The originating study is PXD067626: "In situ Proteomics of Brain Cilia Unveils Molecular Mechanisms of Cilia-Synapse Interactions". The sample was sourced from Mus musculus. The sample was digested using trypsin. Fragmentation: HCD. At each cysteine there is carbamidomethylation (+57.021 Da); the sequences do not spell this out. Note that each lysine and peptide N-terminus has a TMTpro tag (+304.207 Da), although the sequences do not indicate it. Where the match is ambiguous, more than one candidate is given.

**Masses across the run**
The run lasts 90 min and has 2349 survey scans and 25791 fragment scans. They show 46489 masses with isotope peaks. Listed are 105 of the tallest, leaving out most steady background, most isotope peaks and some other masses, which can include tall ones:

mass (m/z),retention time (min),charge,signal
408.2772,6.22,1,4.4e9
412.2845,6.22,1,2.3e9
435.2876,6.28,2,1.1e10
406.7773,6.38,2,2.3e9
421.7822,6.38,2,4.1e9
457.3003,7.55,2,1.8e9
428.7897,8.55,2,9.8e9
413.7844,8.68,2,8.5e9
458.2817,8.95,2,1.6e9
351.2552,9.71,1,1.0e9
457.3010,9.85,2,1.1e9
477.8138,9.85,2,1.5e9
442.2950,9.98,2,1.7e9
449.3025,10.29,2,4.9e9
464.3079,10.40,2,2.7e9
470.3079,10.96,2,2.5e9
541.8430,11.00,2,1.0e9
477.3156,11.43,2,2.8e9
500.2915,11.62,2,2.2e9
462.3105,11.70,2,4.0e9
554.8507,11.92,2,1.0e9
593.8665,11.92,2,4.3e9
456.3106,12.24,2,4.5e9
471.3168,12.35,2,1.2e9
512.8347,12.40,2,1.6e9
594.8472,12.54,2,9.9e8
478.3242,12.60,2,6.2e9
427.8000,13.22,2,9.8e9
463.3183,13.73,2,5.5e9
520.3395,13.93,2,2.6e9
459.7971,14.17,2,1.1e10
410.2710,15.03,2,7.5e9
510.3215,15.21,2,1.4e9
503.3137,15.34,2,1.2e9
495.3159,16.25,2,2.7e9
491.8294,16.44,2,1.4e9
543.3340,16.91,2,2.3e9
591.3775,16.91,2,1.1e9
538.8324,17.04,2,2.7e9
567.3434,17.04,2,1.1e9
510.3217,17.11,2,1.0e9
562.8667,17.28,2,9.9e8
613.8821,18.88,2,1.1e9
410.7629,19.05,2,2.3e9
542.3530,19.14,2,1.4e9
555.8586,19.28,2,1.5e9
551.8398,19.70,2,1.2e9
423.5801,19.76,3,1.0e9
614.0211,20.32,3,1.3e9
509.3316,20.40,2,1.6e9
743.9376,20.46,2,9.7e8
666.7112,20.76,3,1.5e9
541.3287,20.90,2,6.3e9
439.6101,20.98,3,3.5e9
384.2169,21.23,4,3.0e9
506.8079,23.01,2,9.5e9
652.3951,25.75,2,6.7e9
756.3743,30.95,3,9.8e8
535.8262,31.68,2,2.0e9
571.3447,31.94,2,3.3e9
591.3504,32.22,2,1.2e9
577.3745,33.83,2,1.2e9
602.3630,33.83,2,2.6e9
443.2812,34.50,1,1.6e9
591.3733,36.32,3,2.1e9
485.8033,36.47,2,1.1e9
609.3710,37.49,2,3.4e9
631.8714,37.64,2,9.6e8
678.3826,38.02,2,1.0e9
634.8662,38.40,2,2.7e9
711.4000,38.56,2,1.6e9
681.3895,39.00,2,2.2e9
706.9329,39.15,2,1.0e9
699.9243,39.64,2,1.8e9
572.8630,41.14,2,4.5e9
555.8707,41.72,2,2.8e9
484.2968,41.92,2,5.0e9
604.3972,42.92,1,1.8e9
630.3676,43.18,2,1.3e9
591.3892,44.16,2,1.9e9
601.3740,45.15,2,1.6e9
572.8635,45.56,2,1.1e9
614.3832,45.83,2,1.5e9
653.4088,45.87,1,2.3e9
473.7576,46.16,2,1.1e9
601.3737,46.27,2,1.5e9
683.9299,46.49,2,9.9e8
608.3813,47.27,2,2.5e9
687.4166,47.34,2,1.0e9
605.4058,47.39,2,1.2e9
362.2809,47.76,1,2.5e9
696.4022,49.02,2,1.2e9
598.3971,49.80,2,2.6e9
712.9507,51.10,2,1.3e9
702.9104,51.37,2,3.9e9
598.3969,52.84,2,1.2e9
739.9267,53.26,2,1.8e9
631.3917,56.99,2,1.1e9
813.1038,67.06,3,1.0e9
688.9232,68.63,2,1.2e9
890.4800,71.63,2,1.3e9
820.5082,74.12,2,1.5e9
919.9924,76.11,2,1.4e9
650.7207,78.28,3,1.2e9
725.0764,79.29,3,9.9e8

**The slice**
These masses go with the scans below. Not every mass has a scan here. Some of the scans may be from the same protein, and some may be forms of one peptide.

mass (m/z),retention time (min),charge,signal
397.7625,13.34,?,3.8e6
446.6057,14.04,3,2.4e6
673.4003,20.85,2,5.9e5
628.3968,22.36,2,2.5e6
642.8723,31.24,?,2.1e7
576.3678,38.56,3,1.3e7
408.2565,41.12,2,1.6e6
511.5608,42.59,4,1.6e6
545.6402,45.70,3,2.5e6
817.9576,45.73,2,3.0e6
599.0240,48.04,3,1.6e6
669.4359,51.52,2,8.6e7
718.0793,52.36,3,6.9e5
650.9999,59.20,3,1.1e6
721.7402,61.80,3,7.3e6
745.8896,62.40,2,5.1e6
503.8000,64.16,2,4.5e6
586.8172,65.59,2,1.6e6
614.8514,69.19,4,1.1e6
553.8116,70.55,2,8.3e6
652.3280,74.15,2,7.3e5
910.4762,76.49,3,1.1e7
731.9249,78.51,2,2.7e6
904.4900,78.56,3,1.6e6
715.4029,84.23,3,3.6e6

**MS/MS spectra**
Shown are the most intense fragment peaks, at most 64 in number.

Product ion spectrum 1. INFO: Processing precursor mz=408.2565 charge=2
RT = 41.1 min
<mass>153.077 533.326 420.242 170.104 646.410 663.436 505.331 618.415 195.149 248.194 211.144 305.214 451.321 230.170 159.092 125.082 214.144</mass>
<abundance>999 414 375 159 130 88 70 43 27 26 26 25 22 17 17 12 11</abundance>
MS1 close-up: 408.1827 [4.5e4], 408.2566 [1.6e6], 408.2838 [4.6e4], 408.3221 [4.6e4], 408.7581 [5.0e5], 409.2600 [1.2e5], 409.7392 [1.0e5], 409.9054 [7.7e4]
Hits: not identified

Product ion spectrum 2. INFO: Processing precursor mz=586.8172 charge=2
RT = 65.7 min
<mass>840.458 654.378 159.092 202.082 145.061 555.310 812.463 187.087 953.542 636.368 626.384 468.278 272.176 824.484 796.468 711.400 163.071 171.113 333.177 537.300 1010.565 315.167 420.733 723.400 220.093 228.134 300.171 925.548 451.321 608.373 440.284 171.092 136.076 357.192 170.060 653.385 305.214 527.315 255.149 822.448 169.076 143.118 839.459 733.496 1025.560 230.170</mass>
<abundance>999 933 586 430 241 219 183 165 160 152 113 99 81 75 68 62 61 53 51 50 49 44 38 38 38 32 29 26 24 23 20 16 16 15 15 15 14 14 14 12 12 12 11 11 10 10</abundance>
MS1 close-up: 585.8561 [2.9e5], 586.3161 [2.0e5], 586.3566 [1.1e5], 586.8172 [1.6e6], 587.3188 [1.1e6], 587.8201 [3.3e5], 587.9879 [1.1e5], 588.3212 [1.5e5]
Hits: unidentified

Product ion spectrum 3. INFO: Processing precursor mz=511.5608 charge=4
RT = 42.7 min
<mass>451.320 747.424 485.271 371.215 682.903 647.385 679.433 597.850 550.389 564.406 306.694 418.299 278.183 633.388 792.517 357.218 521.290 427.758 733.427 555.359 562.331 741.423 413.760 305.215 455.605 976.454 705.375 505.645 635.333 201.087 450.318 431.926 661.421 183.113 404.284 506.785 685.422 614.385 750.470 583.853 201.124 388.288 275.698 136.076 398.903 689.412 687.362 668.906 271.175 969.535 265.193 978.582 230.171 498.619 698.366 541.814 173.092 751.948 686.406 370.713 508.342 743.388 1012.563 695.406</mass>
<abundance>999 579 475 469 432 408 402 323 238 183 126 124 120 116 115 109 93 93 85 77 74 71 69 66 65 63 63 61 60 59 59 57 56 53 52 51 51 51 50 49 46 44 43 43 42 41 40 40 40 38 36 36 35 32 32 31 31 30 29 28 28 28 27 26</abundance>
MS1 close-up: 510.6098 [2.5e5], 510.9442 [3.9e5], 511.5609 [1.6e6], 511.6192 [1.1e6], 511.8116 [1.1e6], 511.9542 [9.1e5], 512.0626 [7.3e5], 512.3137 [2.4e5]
Hits:
1. VHLSRPEAVAEVK (0.99)
Protein: Protrudin (Zfyve27, Q3TXX3)
Marked peaks: y1 451.32; y2 550.39; y2^2 275.70; y3 679.43; y4 750.47; y10^2 695.41; y11^2 751.95; b1 404.28; b2^2 271.18; b7^2 562.33; b8^2 597.85; b8^3 398.90; b9^2 647.39; b9^3 431.93; b10^2 682.90; b10^3 455.61; b11^2 747.42; b11^3 498.62; y3-H2O 661.42; y10-H2O^2 686.41; internal EA-CO 173.09; internal LS-H2O 183.11; internal EA 201.09; internal LS 201.12; intact tag 305.22

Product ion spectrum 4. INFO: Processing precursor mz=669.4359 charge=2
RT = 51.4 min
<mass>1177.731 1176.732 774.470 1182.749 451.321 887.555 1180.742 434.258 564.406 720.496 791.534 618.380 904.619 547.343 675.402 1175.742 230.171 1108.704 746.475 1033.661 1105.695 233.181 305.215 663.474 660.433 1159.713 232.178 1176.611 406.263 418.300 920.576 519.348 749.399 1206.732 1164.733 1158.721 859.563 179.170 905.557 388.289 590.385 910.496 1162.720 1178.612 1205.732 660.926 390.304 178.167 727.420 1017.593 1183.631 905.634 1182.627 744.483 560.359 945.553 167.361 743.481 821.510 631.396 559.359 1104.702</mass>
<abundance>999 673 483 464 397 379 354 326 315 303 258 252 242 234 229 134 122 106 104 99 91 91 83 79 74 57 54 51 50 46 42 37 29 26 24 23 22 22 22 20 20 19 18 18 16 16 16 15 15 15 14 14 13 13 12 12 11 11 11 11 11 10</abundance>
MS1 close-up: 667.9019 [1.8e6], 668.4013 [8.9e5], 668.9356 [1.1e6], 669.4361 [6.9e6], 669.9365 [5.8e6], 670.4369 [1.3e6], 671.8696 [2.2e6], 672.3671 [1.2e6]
Hits:
1. ELAGVIK (0.99)
Protein: Guanine nucleotide-binding protein G(i) subunit alpha-1 (Gnai1, B2RSH2) (or a close relative)
Marked peaks: y1 451.32; y2 564.41; y3 663.47; y4 720.50; y5 791.53; y6 904.62; b1 434.26; b2 547.34; b3 618.38; b4 675.40; b5 774.47; b6 887.56; a1 406.26; a2 519.35; a3 590.39; a5 746.48; a6 859.56; prec-H2O^2 660.43; prec-NH3^2 660.93; intact tag 305.22

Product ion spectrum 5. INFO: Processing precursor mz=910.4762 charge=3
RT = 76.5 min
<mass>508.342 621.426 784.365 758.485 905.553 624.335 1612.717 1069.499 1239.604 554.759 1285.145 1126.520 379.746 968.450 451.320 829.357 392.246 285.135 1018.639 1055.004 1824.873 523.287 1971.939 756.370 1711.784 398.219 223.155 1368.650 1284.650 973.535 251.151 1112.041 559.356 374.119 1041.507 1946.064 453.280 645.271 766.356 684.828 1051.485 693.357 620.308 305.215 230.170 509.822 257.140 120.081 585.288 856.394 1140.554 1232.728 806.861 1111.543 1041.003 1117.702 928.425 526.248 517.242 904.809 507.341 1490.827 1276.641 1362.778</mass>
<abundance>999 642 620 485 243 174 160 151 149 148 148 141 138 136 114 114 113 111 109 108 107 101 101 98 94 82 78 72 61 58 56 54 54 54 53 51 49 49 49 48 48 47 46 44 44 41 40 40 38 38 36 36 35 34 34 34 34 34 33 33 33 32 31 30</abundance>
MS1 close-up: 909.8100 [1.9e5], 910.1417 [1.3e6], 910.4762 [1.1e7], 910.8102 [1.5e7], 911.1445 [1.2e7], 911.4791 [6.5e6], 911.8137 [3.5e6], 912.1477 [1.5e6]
Hits:
1. SMTCPSTGLEEDVLFHIGK (0.99)
Protein: 2-oxoglutarate dehydrogenase complex component E1 (Ogdh, Q60597)
Marked peaks: y1 451.32; y2 508.34; y3 621.43; y4 758.49; y4^2 379.75; y5 905.55; y5^2 453.28; y6 1018.64; y6^2 509.82; y7 1117.70; y7^2 559.36; y8 1232.73; y10 1490.83; y15 1946.06; y15^2 973.54; b1 392.25; b2 523.29; b3 624.34; b4 784.37; b6 968.45; b7 1069.50; b8 1126.52; b9 1239.60; b10 1368.65; b12 1612.72; b13 1711.78; b14 1824.87; b15 1971.94; b16^2 1055.00; b17^2 1111.54; b4-H2O 766.36; b7-H2O 1051.49; a4 756.37; a7 1041.51; prec-NH3^3 904.81; internal HI-CO 223.16; internal HI 251.15; internal FH-CO 257.14; internal FH 285.14; internal EED 374.12; internal LFH 398.22; internal PSTGLE 585.29; imm(F) 120.08; intact tag 305.22; b17^2 13C 1112.04

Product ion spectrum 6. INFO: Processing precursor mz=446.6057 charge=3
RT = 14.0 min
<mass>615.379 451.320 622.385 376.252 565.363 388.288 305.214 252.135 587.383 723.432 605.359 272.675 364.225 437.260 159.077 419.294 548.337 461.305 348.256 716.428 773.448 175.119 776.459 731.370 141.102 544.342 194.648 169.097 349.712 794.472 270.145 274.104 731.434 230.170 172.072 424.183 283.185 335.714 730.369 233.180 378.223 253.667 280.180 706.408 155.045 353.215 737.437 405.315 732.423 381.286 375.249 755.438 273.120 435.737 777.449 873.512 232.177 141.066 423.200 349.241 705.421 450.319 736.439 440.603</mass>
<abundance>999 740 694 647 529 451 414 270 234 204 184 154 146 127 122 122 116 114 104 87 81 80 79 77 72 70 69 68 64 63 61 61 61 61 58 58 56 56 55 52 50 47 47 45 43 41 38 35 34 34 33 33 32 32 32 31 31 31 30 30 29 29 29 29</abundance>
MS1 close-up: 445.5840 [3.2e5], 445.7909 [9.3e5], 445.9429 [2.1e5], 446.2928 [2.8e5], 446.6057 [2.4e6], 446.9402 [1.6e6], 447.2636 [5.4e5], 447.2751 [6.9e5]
Hits:
1. AAPATGNK (0.99)
Protein: 2-oxoglutarate dehydrogenase complex component E1 (Ogdh, Q60597)
Marked peaks: y1 451.32; y2 565.36; y2^2 283.19; y3 622.39; y4 723.43; y5 794.47; b1 376.25; b3 544.34; b4 615.38; b5 716.43; b6 773.45; y2-NH3 548.34; y3-NH3 605.36; y4-H2O 705.42; y4-NH3 706.41; y4-H2O^2 353.22; y5-H2O 776.46; y5-NH3 777.45; y6-H2O 873.51; y6-H2O^2 437.26; b6-H2O 755.44; a1 348.26; a2 419.29; a4 587.38; prec-H2O^3 440.60; internal TG-H2O 141.07; internal AP-CO 141.10; internal TG 159.08; internal AP 169.10; internal GN 172.07; internal PAT-H2O 252.14; internal PAT 270.15; internal TGN 273.12; intact tag 305.21

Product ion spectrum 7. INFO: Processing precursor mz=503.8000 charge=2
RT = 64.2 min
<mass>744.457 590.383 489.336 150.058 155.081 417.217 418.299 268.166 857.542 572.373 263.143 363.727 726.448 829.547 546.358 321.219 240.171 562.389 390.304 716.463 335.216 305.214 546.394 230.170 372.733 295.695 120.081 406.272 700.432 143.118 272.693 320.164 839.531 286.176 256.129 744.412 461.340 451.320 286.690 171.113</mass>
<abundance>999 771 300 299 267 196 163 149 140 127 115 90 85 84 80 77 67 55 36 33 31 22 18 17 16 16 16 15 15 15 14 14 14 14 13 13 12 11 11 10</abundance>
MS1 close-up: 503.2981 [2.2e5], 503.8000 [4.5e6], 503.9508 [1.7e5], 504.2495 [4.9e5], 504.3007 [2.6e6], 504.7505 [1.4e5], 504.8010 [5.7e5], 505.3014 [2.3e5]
Hits:
1. LATPGLM (0.99)
Protein: Sodium/potassium-transporting ATPase subunit beta-2 (Atp1b2, P14231)
Marked peaks: y1 150.06; y2 263.14; y3 320.16; y4 417.22; b1 418.30; b2 489.34; b3 590.38; b5 744.46; b6 857.54; b3-H2O 572.37; b5-H2O 726.45; b6-H2O 839.53; a1 390.30; a2 461.34; a3 562.39; a5 716.46; a6 829.55; internal GL-CO 143.12; internal PG 155.08; internal GL 171.11; internal TPG 256.13; internal PGL 268.17; intact tag 305.21

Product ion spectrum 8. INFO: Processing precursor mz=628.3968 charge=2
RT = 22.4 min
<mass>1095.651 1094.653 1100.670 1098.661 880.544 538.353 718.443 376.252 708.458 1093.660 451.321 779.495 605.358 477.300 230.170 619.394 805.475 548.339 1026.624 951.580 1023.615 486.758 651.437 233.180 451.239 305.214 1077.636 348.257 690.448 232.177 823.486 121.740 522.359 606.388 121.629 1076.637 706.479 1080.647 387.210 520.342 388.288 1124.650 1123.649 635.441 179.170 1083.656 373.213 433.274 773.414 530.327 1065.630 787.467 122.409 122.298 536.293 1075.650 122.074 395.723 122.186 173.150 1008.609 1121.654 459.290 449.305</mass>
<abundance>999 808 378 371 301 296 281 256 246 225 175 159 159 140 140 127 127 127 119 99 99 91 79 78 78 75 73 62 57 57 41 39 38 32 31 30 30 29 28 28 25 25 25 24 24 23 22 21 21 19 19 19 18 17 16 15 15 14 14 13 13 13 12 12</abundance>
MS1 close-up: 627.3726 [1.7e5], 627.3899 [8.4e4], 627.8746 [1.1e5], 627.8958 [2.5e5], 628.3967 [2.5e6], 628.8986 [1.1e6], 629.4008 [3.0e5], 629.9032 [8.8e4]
Hits:
1. ATAGISK (0.99)
Protein: MAP kinase-activating death domain protein (Madd, Q80U28) (or a close relative)
Marked peaks: y1 451.32; y2 538.35; y3 651.44; y4 708.46; y5 779.50; y6 880.54; b1 376.25; b2 477.30; b3 548.34; b4 605.36; b5 718.44; b6 805.48; y4-H2O 690.45; b2-H2O 459.29; b3-H2O 530.33; b6-H2O 787.47; a1 348.26; a2 449.31; a3 520.34; prec-H2O^2 619.39; intact tag 305.21

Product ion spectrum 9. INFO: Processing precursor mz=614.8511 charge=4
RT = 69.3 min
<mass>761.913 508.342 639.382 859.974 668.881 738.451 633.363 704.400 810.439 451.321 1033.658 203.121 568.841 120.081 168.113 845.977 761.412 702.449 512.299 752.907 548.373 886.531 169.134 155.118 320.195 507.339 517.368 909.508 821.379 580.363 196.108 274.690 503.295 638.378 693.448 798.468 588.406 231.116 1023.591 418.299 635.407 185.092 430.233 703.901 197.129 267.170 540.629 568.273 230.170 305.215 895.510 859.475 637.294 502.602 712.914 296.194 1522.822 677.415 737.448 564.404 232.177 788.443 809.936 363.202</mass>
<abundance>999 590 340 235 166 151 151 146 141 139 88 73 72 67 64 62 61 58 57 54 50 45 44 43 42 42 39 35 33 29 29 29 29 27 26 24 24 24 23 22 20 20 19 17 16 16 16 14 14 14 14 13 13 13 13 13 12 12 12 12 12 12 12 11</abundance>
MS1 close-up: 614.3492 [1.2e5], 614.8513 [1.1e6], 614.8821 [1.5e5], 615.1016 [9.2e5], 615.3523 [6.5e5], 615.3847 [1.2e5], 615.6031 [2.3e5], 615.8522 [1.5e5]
Hits:
1. LVANPSHLEAADPVVMGK (0.99)
Protein: 2-oxoglutarate dehydrogenase complex component E1 (Ogdh, Q60597)
Marked peaks: y1 451.32; y2 508.34; y3 639.38; y3^2 320.20; y4 738.45; b1 418.30; b2 517.37; b3 588.41; b4 702.45; b6 886.53; b7 1023.59; b7^2 512.30; b8^2 568.84; b9^2 633.36; b10^2 668.88; b11^2 704.40; b12 1522.82; b12^2 761.91; b13^2 810.44; b14^2 859.97; b15^2 909.51; b7-H2O^2 503.30; b12-H2O^2 752.91; internal PV-CO 169.13; internal PS 185.09; internal PV 197.13; internal VM-CO 203.12; internal VM 231.12; intact tag 305.22

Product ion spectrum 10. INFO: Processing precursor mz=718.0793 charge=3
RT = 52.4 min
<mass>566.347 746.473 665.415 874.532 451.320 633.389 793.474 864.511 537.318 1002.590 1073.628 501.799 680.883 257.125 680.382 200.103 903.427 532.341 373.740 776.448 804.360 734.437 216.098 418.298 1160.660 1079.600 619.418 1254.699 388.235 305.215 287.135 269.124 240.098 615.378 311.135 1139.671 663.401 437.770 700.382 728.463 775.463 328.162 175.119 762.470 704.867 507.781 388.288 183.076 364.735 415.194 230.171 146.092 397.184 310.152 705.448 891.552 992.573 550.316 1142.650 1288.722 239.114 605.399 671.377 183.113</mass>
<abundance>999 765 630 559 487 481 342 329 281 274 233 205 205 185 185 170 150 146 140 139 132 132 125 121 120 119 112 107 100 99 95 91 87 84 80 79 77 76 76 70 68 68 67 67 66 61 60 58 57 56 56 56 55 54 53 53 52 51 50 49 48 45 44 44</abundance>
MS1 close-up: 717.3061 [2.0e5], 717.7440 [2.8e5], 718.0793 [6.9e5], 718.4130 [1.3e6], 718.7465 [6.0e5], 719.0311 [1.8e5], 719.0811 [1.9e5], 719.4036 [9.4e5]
Hits:
1. LNTLQQASQAQVDK (0.99)
Protein: Importin subunit beta-1 (Kpnb1, P70168)
Marked peaks: y1 451.32; y2 566.35; y3 665.42; y4 793.47; y5 864.51; y6 992.57; y7 1079.60; b1 418.30; b2 532.34; b3 633.39; b4 746.47; b5 874.53; b6 1002.59; b7 1073.63; b8 1160.66; b9 1288.72; y4-H2O 775.46; y4-NH3 776.45; y4-H2O^2 388.24; b3-H2O 615.38; b4-H2O 728.46; b8-H2O 1142.65; a3 605.40; internal QA 200.10; internal NT 216.10; internal QQ 257.13; internal QAS-H2O 269.12; internal QAS 287.14; internal QQA 328.16; internal QQAS 415.19; intact tag 305.22

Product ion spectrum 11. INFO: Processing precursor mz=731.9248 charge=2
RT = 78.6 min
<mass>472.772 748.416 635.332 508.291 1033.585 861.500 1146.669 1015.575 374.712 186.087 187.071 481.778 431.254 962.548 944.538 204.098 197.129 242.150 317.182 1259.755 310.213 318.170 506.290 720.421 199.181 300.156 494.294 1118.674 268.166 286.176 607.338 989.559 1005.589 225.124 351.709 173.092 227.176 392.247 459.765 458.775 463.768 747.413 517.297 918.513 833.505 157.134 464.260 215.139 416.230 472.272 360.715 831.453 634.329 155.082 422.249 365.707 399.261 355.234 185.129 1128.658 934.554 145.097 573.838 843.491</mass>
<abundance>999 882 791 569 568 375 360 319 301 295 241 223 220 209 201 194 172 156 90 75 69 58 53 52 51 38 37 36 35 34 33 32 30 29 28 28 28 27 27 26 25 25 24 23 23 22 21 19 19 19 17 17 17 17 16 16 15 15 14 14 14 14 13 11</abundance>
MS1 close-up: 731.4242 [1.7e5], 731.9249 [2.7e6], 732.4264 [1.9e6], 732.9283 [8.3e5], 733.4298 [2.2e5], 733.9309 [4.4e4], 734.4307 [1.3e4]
Hits:
1. SNEILTAIIQG (0.99)
Protein: Importin subunit beta-1 (Kpnb1, P70168)
Marked peaks: y2 204.10; y3 317.18; b1 392.25; b2 506.29; b3 635.33; b4 748.42; b5 861.50; b6 962.55; b7 1033.59; b8 1146.67; b9 1259.76; y2-H2O 186.09; y2-NH3 187.07; y3-NH3 300.16; b5-H2O 843.49; b6-H2O 944.54; b7-H2O 1015.58; b8-H2O 1128.66; a3 607.34; a4 720.42; a5 833.51; a6 934.55; a7 1005.59; a8 1118.67; internal TA-CO 145.10; internal TA-H2O 155.08; internal AI-CO 157.13; internal TA 173.09; internal AI 185.13; internal LT-H2O 197.13; internal IL-CO 199.18; internal LT 215.14; internal IL 227.18; internal IQ 242.15; internal LTA-H2O 268.17; internal LTA 286.18; internal IIQ 355.23; internal ILTA 399.26

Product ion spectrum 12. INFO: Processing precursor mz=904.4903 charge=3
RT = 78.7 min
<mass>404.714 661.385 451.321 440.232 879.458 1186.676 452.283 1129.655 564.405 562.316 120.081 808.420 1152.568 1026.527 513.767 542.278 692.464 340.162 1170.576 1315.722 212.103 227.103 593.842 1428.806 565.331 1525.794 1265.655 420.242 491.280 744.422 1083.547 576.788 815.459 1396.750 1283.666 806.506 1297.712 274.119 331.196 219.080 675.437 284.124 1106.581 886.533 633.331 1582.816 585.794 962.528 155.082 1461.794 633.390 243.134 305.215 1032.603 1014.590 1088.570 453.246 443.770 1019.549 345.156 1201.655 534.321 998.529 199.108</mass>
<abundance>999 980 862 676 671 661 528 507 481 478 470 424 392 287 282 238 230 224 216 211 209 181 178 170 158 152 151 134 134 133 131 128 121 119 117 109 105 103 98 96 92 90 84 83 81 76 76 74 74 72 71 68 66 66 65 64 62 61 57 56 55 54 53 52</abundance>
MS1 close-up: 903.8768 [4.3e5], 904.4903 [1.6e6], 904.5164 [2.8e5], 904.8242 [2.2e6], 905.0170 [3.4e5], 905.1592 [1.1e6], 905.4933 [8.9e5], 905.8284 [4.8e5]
Hits:
1. DAAVM[Oxidation]AFGSILEGPEPNQLK (0.99)
Protein: Importin subunit beta-1 (Kpnb1, P70168)
Marked peaks: y1 451.32; y2 564.41; y3 692.46; y4 806.51; y5^2 452.28; y6 1032.60; y7 1129.66; y7^2 565.33; y8 1186.68; y8^2 593.84; y9 1315.72; y10 1428.81; b1 420.24; b2 491.28; b3 562.32; b4 661.39; b5 808.42; b6 879.46; b7 1026.53; b8 1083.55; b9 1170.58; b10 1283.67; b11 1396.75; b12 1525.79; b13 1582.82; y3-NH3 675.44; y5-NH3 886.53; y5-NH3^2 443.77; y6-H2O 1014.59; y9-H2O 1297.71; b5-CH4SO 744.42; b6-CH4SO 815.46; b7-CH4SO 962.53; b8-CH4SO 1019.55; b9-CH4SO 1106.58; b9-H2O 1152.57; b10-H2O 1265.66; b12-CH4SO 1461.79; a3 534.32; a4 633.39; a7 998.53; internal GP 155.08; internal PE-CO 199.11; internal PN 212.10; internal M[Oxidation]A 219.08; internal PE 227.10; internal LE 243.13; internal EGP 284.12; internal PNQ 340.16; internal PNQL 453.25; imm(F) 120.08; intact tag 305.22

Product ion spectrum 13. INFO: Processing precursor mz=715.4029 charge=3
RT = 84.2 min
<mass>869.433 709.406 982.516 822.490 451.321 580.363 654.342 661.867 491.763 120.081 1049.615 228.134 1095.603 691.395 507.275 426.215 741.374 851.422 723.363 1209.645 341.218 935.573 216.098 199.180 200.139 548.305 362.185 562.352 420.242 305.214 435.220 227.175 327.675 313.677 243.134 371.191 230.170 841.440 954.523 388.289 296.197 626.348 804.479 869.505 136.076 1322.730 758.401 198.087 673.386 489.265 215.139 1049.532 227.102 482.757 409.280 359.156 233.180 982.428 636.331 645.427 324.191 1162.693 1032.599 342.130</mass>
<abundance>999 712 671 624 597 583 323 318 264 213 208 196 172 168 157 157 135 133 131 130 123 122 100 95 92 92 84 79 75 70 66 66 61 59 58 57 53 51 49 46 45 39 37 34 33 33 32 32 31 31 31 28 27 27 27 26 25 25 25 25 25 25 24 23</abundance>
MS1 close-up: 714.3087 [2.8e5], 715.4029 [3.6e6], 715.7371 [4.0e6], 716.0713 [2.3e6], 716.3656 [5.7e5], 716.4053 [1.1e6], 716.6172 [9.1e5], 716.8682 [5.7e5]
Hits:
1. DSFSQLINLLEEK (0.90)
Protein: ADP-ribosylation factor-like protein 15 (Arl15, Q8BGR6)
Marked peaks: y1 451.32; y2 580.36; y3 709.41; y4 822.49; y5 935.57; y6 1049.62; y7 1162.69; b1 420.24; b2 507.28; b3 654.34; b4 741.37; b5 869.43; b6 982.52; b7 1095.60; b8 1209.65; b9 1322.73; y2-H2O 562.35; y3-H2O 691.40; y4-H2O 804.48; y6-NH3 1032.60; b2-H2O 489.27; b3-H2O 636.33; b4-H2O 723.36; b5-H2O 851.42; a3 626.35; a5 841.44; a6 954.52; internal SQ-H2O 198.09; internal LI-CO 199.18; internal IN-CO 200.14; internal LE-CO 215.14; internal SQ 216.10; internal LI 227.18; internal IN 228.13; internal LE 243.13; internal LIN 341.22; imm(F) 120.08; intact tag 305.21

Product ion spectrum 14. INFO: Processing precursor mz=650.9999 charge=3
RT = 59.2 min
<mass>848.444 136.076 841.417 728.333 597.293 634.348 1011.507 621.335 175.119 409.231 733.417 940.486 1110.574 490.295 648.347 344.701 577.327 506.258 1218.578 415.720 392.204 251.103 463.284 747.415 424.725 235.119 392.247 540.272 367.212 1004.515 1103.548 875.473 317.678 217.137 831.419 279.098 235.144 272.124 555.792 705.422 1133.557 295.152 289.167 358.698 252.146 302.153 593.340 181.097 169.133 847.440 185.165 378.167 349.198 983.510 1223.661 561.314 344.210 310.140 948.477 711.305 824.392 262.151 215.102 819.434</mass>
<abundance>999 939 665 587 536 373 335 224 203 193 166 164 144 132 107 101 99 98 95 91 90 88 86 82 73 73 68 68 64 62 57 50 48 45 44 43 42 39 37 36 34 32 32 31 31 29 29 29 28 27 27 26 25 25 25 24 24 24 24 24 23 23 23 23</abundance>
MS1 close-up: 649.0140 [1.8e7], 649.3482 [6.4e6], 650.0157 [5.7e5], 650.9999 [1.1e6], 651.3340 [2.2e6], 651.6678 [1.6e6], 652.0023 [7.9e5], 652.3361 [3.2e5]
Hits:
1. SANGVDYVIMGMPHR (0.99)
Protein: 2-oxoglutarate dehydrogenase complex component E1 (Ogdh, Q60597)
Marked peaks: y1 175.12; y3 409.23; y4 540.27; y5 597.29; y6 728.33; y7 841.42; y8 940.49; y9 1103.55; y10 1218.58; b1 392.25; b2 463.28; b3 577.33; b4 634.35; b5 733.42; b6 848.44; b7 1011.51; b8 1110.57; b9 1223.66; y2-NH3 295.15; y3-NH3 392.20; y6-NH3 711.31; y7-NH3 824.39; b6-NH3 831.42; a5 705.42; a7 983.51; internal VD 215.10; internal PH 235.12; internal DY-CO 251.10; internal GVD 272.12; internal DY 279.10; internal IMG 302.15; internal VDY 378.17; imm(Y) 136.08

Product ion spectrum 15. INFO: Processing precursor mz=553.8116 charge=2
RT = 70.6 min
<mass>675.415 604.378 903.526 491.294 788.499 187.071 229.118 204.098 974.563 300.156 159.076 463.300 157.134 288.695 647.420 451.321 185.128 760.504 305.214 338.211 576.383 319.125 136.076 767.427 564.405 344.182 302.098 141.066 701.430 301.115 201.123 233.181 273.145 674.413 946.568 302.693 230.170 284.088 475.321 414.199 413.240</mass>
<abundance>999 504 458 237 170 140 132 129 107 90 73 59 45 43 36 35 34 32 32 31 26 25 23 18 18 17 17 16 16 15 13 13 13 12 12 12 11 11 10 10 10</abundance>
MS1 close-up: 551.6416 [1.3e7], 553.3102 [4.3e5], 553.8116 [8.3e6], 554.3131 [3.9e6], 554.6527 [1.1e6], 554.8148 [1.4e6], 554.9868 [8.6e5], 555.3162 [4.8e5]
Hits:
1. WLAIDAN (0.99)
Protein: Importin subunit beta-1 (Kpnb1, P70168)
Marked peaks: y2 204.10; y3 319.13; b1 491.29; b2 604.38; b3 675.42; b4 788.50; b5 903.53; b6 974.56; y2-NH3 187.07; y3-H2O 301.12; y3-NH3 302.10; y4-H2O 414.20; a1 463.30; a2 576.38; a3 647.42; a4 760.50; a6 946.57; internal LA-CO 157.13; internal LA 185.13; internal ID-CO 201.12; internal ID 229.12; internal AID 300.16; internal LAID 413.24; intact tag 305.21

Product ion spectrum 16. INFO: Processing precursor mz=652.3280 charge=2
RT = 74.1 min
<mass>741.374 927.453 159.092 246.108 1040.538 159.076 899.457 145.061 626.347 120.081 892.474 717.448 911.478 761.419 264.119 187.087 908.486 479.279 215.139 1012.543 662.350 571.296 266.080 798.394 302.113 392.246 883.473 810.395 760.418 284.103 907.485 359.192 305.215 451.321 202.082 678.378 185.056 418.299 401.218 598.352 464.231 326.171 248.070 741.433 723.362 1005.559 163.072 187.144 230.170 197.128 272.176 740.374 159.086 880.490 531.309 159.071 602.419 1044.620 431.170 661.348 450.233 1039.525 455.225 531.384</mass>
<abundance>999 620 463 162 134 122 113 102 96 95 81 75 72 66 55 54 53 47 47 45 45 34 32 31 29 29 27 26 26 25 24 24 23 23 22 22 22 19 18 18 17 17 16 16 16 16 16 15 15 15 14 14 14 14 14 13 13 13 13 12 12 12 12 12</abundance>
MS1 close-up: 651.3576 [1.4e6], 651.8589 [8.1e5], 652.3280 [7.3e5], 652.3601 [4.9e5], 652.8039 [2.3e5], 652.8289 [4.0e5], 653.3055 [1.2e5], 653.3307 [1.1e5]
Hits:
1. SSFDWLTGS (0.99)
Protein: DNA-dependent protein kinase catalytic subunit (Prkdc, P97313)
Marked peaks: y2 163.07; y3 264.12; b1 392.25; b2 479.28; b3 626.35; b4 741.37; b5 927.45; b6 1040.54; y2-H2O 145.06; y3-H2O 246.11; y4-H2O 359.19; b4-H2O 723.36; a3 598.35; a5 899.46; a6 1012.54; internal TG 159.08; internal LT-CO 187.14; internal LT-H2O 197.13; internal LT 215.14; internal DW 302.11; internal WLT 401.22; imm(F) 120.08; imm(W) 159.09; intact tag 305.22

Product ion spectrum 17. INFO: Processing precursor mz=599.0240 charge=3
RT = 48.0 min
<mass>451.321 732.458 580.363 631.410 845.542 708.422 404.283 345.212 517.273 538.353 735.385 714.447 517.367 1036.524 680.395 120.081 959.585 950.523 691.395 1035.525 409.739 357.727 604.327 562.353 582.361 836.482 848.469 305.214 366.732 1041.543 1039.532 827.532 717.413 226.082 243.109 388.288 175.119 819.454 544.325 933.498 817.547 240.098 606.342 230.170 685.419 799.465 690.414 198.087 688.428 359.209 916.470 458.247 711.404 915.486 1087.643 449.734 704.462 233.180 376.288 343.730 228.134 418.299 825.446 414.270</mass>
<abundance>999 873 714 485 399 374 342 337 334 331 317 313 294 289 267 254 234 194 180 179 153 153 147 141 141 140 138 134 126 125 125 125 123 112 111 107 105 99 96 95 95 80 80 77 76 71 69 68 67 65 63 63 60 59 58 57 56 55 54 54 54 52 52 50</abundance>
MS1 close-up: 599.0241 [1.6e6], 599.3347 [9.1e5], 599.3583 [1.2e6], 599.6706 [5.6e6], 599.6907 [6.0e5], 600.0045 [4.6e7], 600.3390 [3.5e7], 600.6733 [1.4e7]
Hits:
1. VLNTLNQQEK (0.99)
Protein: Golgi-specific brefeldin A-resistance guanine nucleotide exchange factor 1 (Gbf1, Q6DFZ1)
Marked peaks: y1 451.32; y2 580.36; y3 708.42; y4 836.48; y5 950.52; b1 404.28; b2 517.37; b3 631.41; b4 732.46; b5 845.54; b6 959.59; b7 1087.64; y2-H2O 562.35; y3-H2O 690.41; y3-NH3 691.40; y4-NH3 819.45; y4-H2O^2 409.74; y5-NH3 933.50; b4-H2O 714.45; b5-H2O 827.53; a1 376.29; a4 704.46; a5 817.55; internal LN 228.13; internal NQ 243.11; intact tag 305.21

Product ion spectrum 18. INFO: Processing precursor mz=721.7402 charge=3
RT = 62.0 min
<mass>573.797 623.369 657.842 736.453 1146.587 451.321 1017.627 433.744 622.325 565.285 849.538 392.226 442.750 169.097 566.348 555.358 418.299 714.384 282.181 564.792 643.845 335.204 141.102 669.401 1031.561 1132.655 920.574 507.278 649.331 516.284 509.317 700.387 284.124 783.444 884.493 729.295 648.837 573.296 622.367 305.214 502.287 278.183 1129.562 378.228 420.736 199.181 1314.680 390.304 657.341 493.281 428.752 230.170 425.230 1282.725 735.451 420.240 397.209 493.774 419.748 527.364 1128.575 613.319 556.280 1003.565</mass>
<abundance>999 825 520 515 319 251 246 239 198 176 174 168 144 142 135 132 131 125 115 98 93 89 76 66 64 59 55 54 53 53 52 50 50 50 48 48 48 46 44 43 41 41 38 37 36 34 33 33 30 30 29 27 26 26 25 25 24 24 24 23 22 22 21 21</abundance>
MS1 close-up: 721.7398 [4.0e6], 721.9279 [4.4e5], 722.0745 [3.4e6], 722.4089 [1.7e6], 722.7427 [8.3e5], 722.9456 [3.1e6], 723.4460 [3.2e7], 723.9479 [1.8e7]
Hits:
1. IHNNTFDPALIGDK (0.99)
Protein: MAP kinase-activating death domain protein (Madd, Q80U28)
Marked peaks: y1 451.32; y2 566.35; y3 623.37; y4 736.45; y5 849.54; y6 920.57; y7 1017.63; y7^2 509.32; y8 1132.66; b1 418.30; b2 555.36; b2^2 278.18; b3 669.40; b3^2 335.20; b4 783.44; b4^2 392.23; b5 884.49; b5^2 442.75; b6 1031.56; b6^2 516.28; b7 1146.59; b7^2 573.80; b8^2 622.33; b9 1314.68; b9^2 657.84; b10^2 714.38; b5-H2O^2 433.74; b6-H2O^2 507.28; b7-H2O 1128.58; b7-NH3 1129.56; b7-H2O^2 564.79; b7-NH3^2 565.29; b8-H2O^2 613.32; b9-H2O^2 648.84; b9-NH3^2 649.33; a1 390.30; a2 527.36; a6 1003.57; internal PA-CO 141.10; internal PA 169.10; internal PAL 282.18; internal DPA 284.12; internal DPAL 397.21; intact tag 305.21

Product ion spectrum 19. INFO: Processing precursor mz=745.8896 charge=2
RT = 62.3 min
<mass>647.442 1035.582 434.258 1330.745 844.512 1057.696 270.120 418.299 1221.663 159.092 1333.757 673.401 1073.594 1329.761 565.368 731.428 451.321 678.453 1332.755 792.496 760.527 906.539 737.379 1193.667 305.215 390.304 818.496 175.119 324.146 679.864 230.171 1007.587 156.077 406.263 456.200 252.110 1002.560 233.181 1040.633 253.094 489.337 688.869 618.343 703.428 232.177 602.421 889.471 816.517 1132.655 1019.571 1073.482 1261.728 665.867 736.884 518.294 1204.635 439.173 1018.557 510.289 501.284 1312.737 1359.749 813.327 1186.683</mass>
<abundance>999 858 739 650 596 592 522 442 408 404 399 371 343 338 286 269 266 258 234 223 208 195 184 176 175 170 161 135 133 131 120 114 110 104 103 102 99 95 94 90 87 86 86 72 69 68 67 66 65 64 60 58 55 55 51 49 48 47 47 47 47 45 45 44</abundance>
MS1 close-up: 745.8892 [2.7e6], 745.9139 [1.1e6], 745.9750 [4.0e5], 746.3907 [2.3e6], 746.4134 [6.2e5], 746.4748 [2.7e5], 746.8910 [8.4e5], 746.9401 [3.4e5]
Hits:
1. IFINNEWHN (0.99)
Protein: Aldehyde dehydrogenase 1A1 (Aldh1a1, P24549)
Marked peaks: y2 270.12; y3 456.20; y6 813.33; y8 1073.48; b1 418.30; b2 565.37; b3 678.45; b4 792.50; b5 906.54; b6 1035.58; b7 1221.66; b8^2 679.86; y2-H2O 252.11; y2-NH3 253.09; y3-NH3 439.17; b6-NH3 1018.56; b7-NH3 1204.64; a1 390.30; a6 1007.59; a7 1193.67; prec-H2O^2 736.88; prec-NH3^2 737.38; imm(W) 159.09; intact tag 305.22

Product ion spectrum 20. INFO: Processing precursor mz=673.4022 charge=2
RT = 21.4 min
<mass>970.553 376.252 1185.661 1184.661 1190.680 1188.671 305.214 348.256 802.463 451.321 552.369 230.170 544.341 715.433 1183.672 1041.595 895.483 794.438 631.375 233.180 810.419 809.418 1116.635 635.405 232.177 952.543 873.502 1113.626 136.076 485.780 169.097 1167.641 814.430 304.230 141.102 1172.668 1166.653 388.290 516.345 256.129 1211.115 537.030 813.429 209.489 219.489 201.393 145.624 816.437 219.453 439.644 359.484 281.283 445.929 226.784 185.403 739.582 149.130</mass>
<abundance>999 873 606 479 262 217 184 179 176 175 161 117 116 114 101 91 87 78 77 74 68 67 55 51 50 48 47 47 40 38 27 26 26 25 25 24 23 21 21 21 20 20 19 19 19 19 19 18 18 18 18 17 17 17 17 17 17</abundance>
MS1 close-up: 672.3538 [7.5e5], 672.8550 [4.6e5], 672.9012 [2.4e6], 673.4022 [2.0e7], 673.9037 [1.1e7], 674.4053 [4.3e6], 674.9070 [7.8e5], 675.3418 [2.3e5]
Hits:
1. APASYTK (0.99)
Protein: Vacuolar protein sorting-associated protein 53 homolog (Vps53, Q8CCB4)
Marked peaks: y1 451.32; y2 552.37; y3 715.43; y4 802.46; y5 873.50; y6 970.55; y6^2 485.78; b1 376.25; b3 544.34; b4 631.38; b5 794.44; b6 895.48; y6-H2O 952.54; a1 348.26; a3 516.35; internal PA-CO 141.10; internal PA 169.10; internal PAS 256.13; imm(Y) 136.08; intact tag 305.21

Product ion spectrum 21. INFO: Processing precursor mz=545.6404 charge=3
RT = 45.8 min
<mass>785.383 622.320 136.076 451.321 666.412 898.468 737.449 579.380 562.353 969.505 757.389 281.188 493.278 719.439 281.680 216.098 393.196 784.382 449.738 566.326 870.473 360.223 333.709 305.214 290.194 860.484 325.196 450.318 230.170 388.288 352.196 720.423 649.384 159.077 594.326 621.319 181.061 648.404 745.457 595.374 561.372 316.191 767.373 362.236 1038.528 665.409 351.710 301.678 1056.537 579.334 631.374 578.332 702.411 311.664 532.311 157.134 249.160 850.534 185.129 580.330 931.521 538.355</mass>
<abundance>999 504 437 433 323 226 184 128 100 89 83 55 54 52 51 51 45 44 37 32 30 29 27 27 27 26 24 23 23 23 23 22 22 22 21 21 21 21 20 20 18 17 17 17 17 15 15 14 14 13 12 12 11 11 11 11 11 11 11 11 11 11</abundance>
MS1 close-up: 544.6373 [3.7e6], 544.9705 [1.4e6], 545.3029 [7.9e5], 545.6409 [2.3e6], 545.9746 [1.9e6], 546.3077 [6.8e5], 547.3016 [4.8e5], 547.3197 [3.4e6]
Hits:
1. GMEYLASQK (0.99)
Protein: Fibroblast growth factor receptor 3 (Fgfr3, Q61851) (or a close relative)
Marked peaks: y1 451.32; y2 579.38; y2^2 290.19; y3 666.41; y3^2 333.71; y4 737.45; y5 850.53; b1 362.24; b2 493.28; b3 622.32; b4 785.38; b5 898.47; b6 969.51; b7 1056.54; y2-H2O 561.37; y2-NH3 562.35; y2-NH3^2 281.68; y3-H2O 648.40; y3-NH3 649.38; y3-NH3^2 325.20; y4-H2O 719.44; y4-NH3 720.42; y4-H2O^2 360.22; b4-H2O 767.37; b7-H2O 1038.53; a3 594.33; a4 757.39; a5 870.47; internal LA-CO 157.13; internal AS 159.08; internal LA 185.13; internal SQ 216.10; imm(Y) 136.08; intact tag 305.21

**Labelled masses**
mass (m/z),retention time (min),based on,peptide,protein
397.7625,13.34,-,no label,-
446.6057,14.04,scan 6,AAPATGNK,Ogdh
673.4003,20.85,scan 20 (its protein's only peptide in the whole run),APASYTK,Vps53 (rests on one peptide)
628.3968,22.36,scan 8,ATAGISK,Madd (or a close relative)
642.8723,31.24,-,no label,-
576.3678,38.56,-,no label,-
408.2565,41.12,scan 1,no label,-
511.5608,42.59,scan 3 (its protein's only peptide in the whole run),VHLSRPEAVAEVK,Zfyve27 (rests on one peptide)
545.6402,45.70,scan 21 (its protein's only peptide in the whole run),GMEYLASQK,Fgfr3 (or a close relative) (rests on one peptide)
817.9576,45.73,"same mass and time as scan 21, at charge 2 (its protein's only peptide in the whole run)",GMEYLASQK,Fgfr3 (or a close relative) (rests on one peptide)
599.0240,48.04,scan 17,VLNTLNQQEK,Gbf1
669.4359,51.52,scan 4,ELAGVIK,Gnai1 (or a close relative)
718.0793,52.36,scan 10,LNTLQQASQAQVDK,Kpnb1
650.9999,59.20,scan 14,SANGVDYVIMGMPHR,Ogdh
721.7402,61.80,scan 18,IHNNTFDPALIGDK,Madd
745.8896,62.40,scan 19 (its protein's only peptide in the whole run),IFINNEWHN,Aldh1a1 (rests on one peptide)
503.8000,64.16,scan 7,LATPGLM,Atp1b2
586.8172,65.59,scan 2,no label,-
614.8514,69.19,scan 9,LVANPSHLEAADPVVMGK,Ogdh
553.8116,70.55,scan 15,WLAIDAN,Kpnb1
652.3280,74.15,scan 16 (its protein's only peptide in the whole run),SSFDWLTGS,Prkdc (rests on one peptide)
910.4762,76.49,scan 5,SMTCPSTGLEEDVLFHIGK,Ogdh
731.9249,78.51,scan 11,SNEILTAIIQG,Kpnb1
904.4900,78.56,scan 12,DAAVM[Oxidation]AFGSILEGPEPNQLK,Kpnb1
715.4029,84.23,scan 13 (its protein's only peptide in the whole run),DSFSQLINLLEEK,Arl15 (rests on one peptide)

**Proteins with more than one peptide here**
- Scans 5, 6, 9 and 14: 4 peptides of 2-oxoglutarate dehydrogenase complex component E1 (Ogdh, Q60597). These scans cover residues 298-312, 370-387, 601-619 and 992-999 of its 1023 residues.
- Scans 8 and 18: 2 peptides of MAP kinase-activating death domain protein (Madd, Q80U28). These scans cover residues 565-578 and 730-736 of its 1577 residues. 1 of the peptides could also come from a close relative.
- Scans 10, 11, 12 and 15: 4 peptides of Importin subunit beta-1 (Kpnb1, P70168). These scans cover residues 80-86, 170-180, 384-403 and 736-749 of its 876 residues.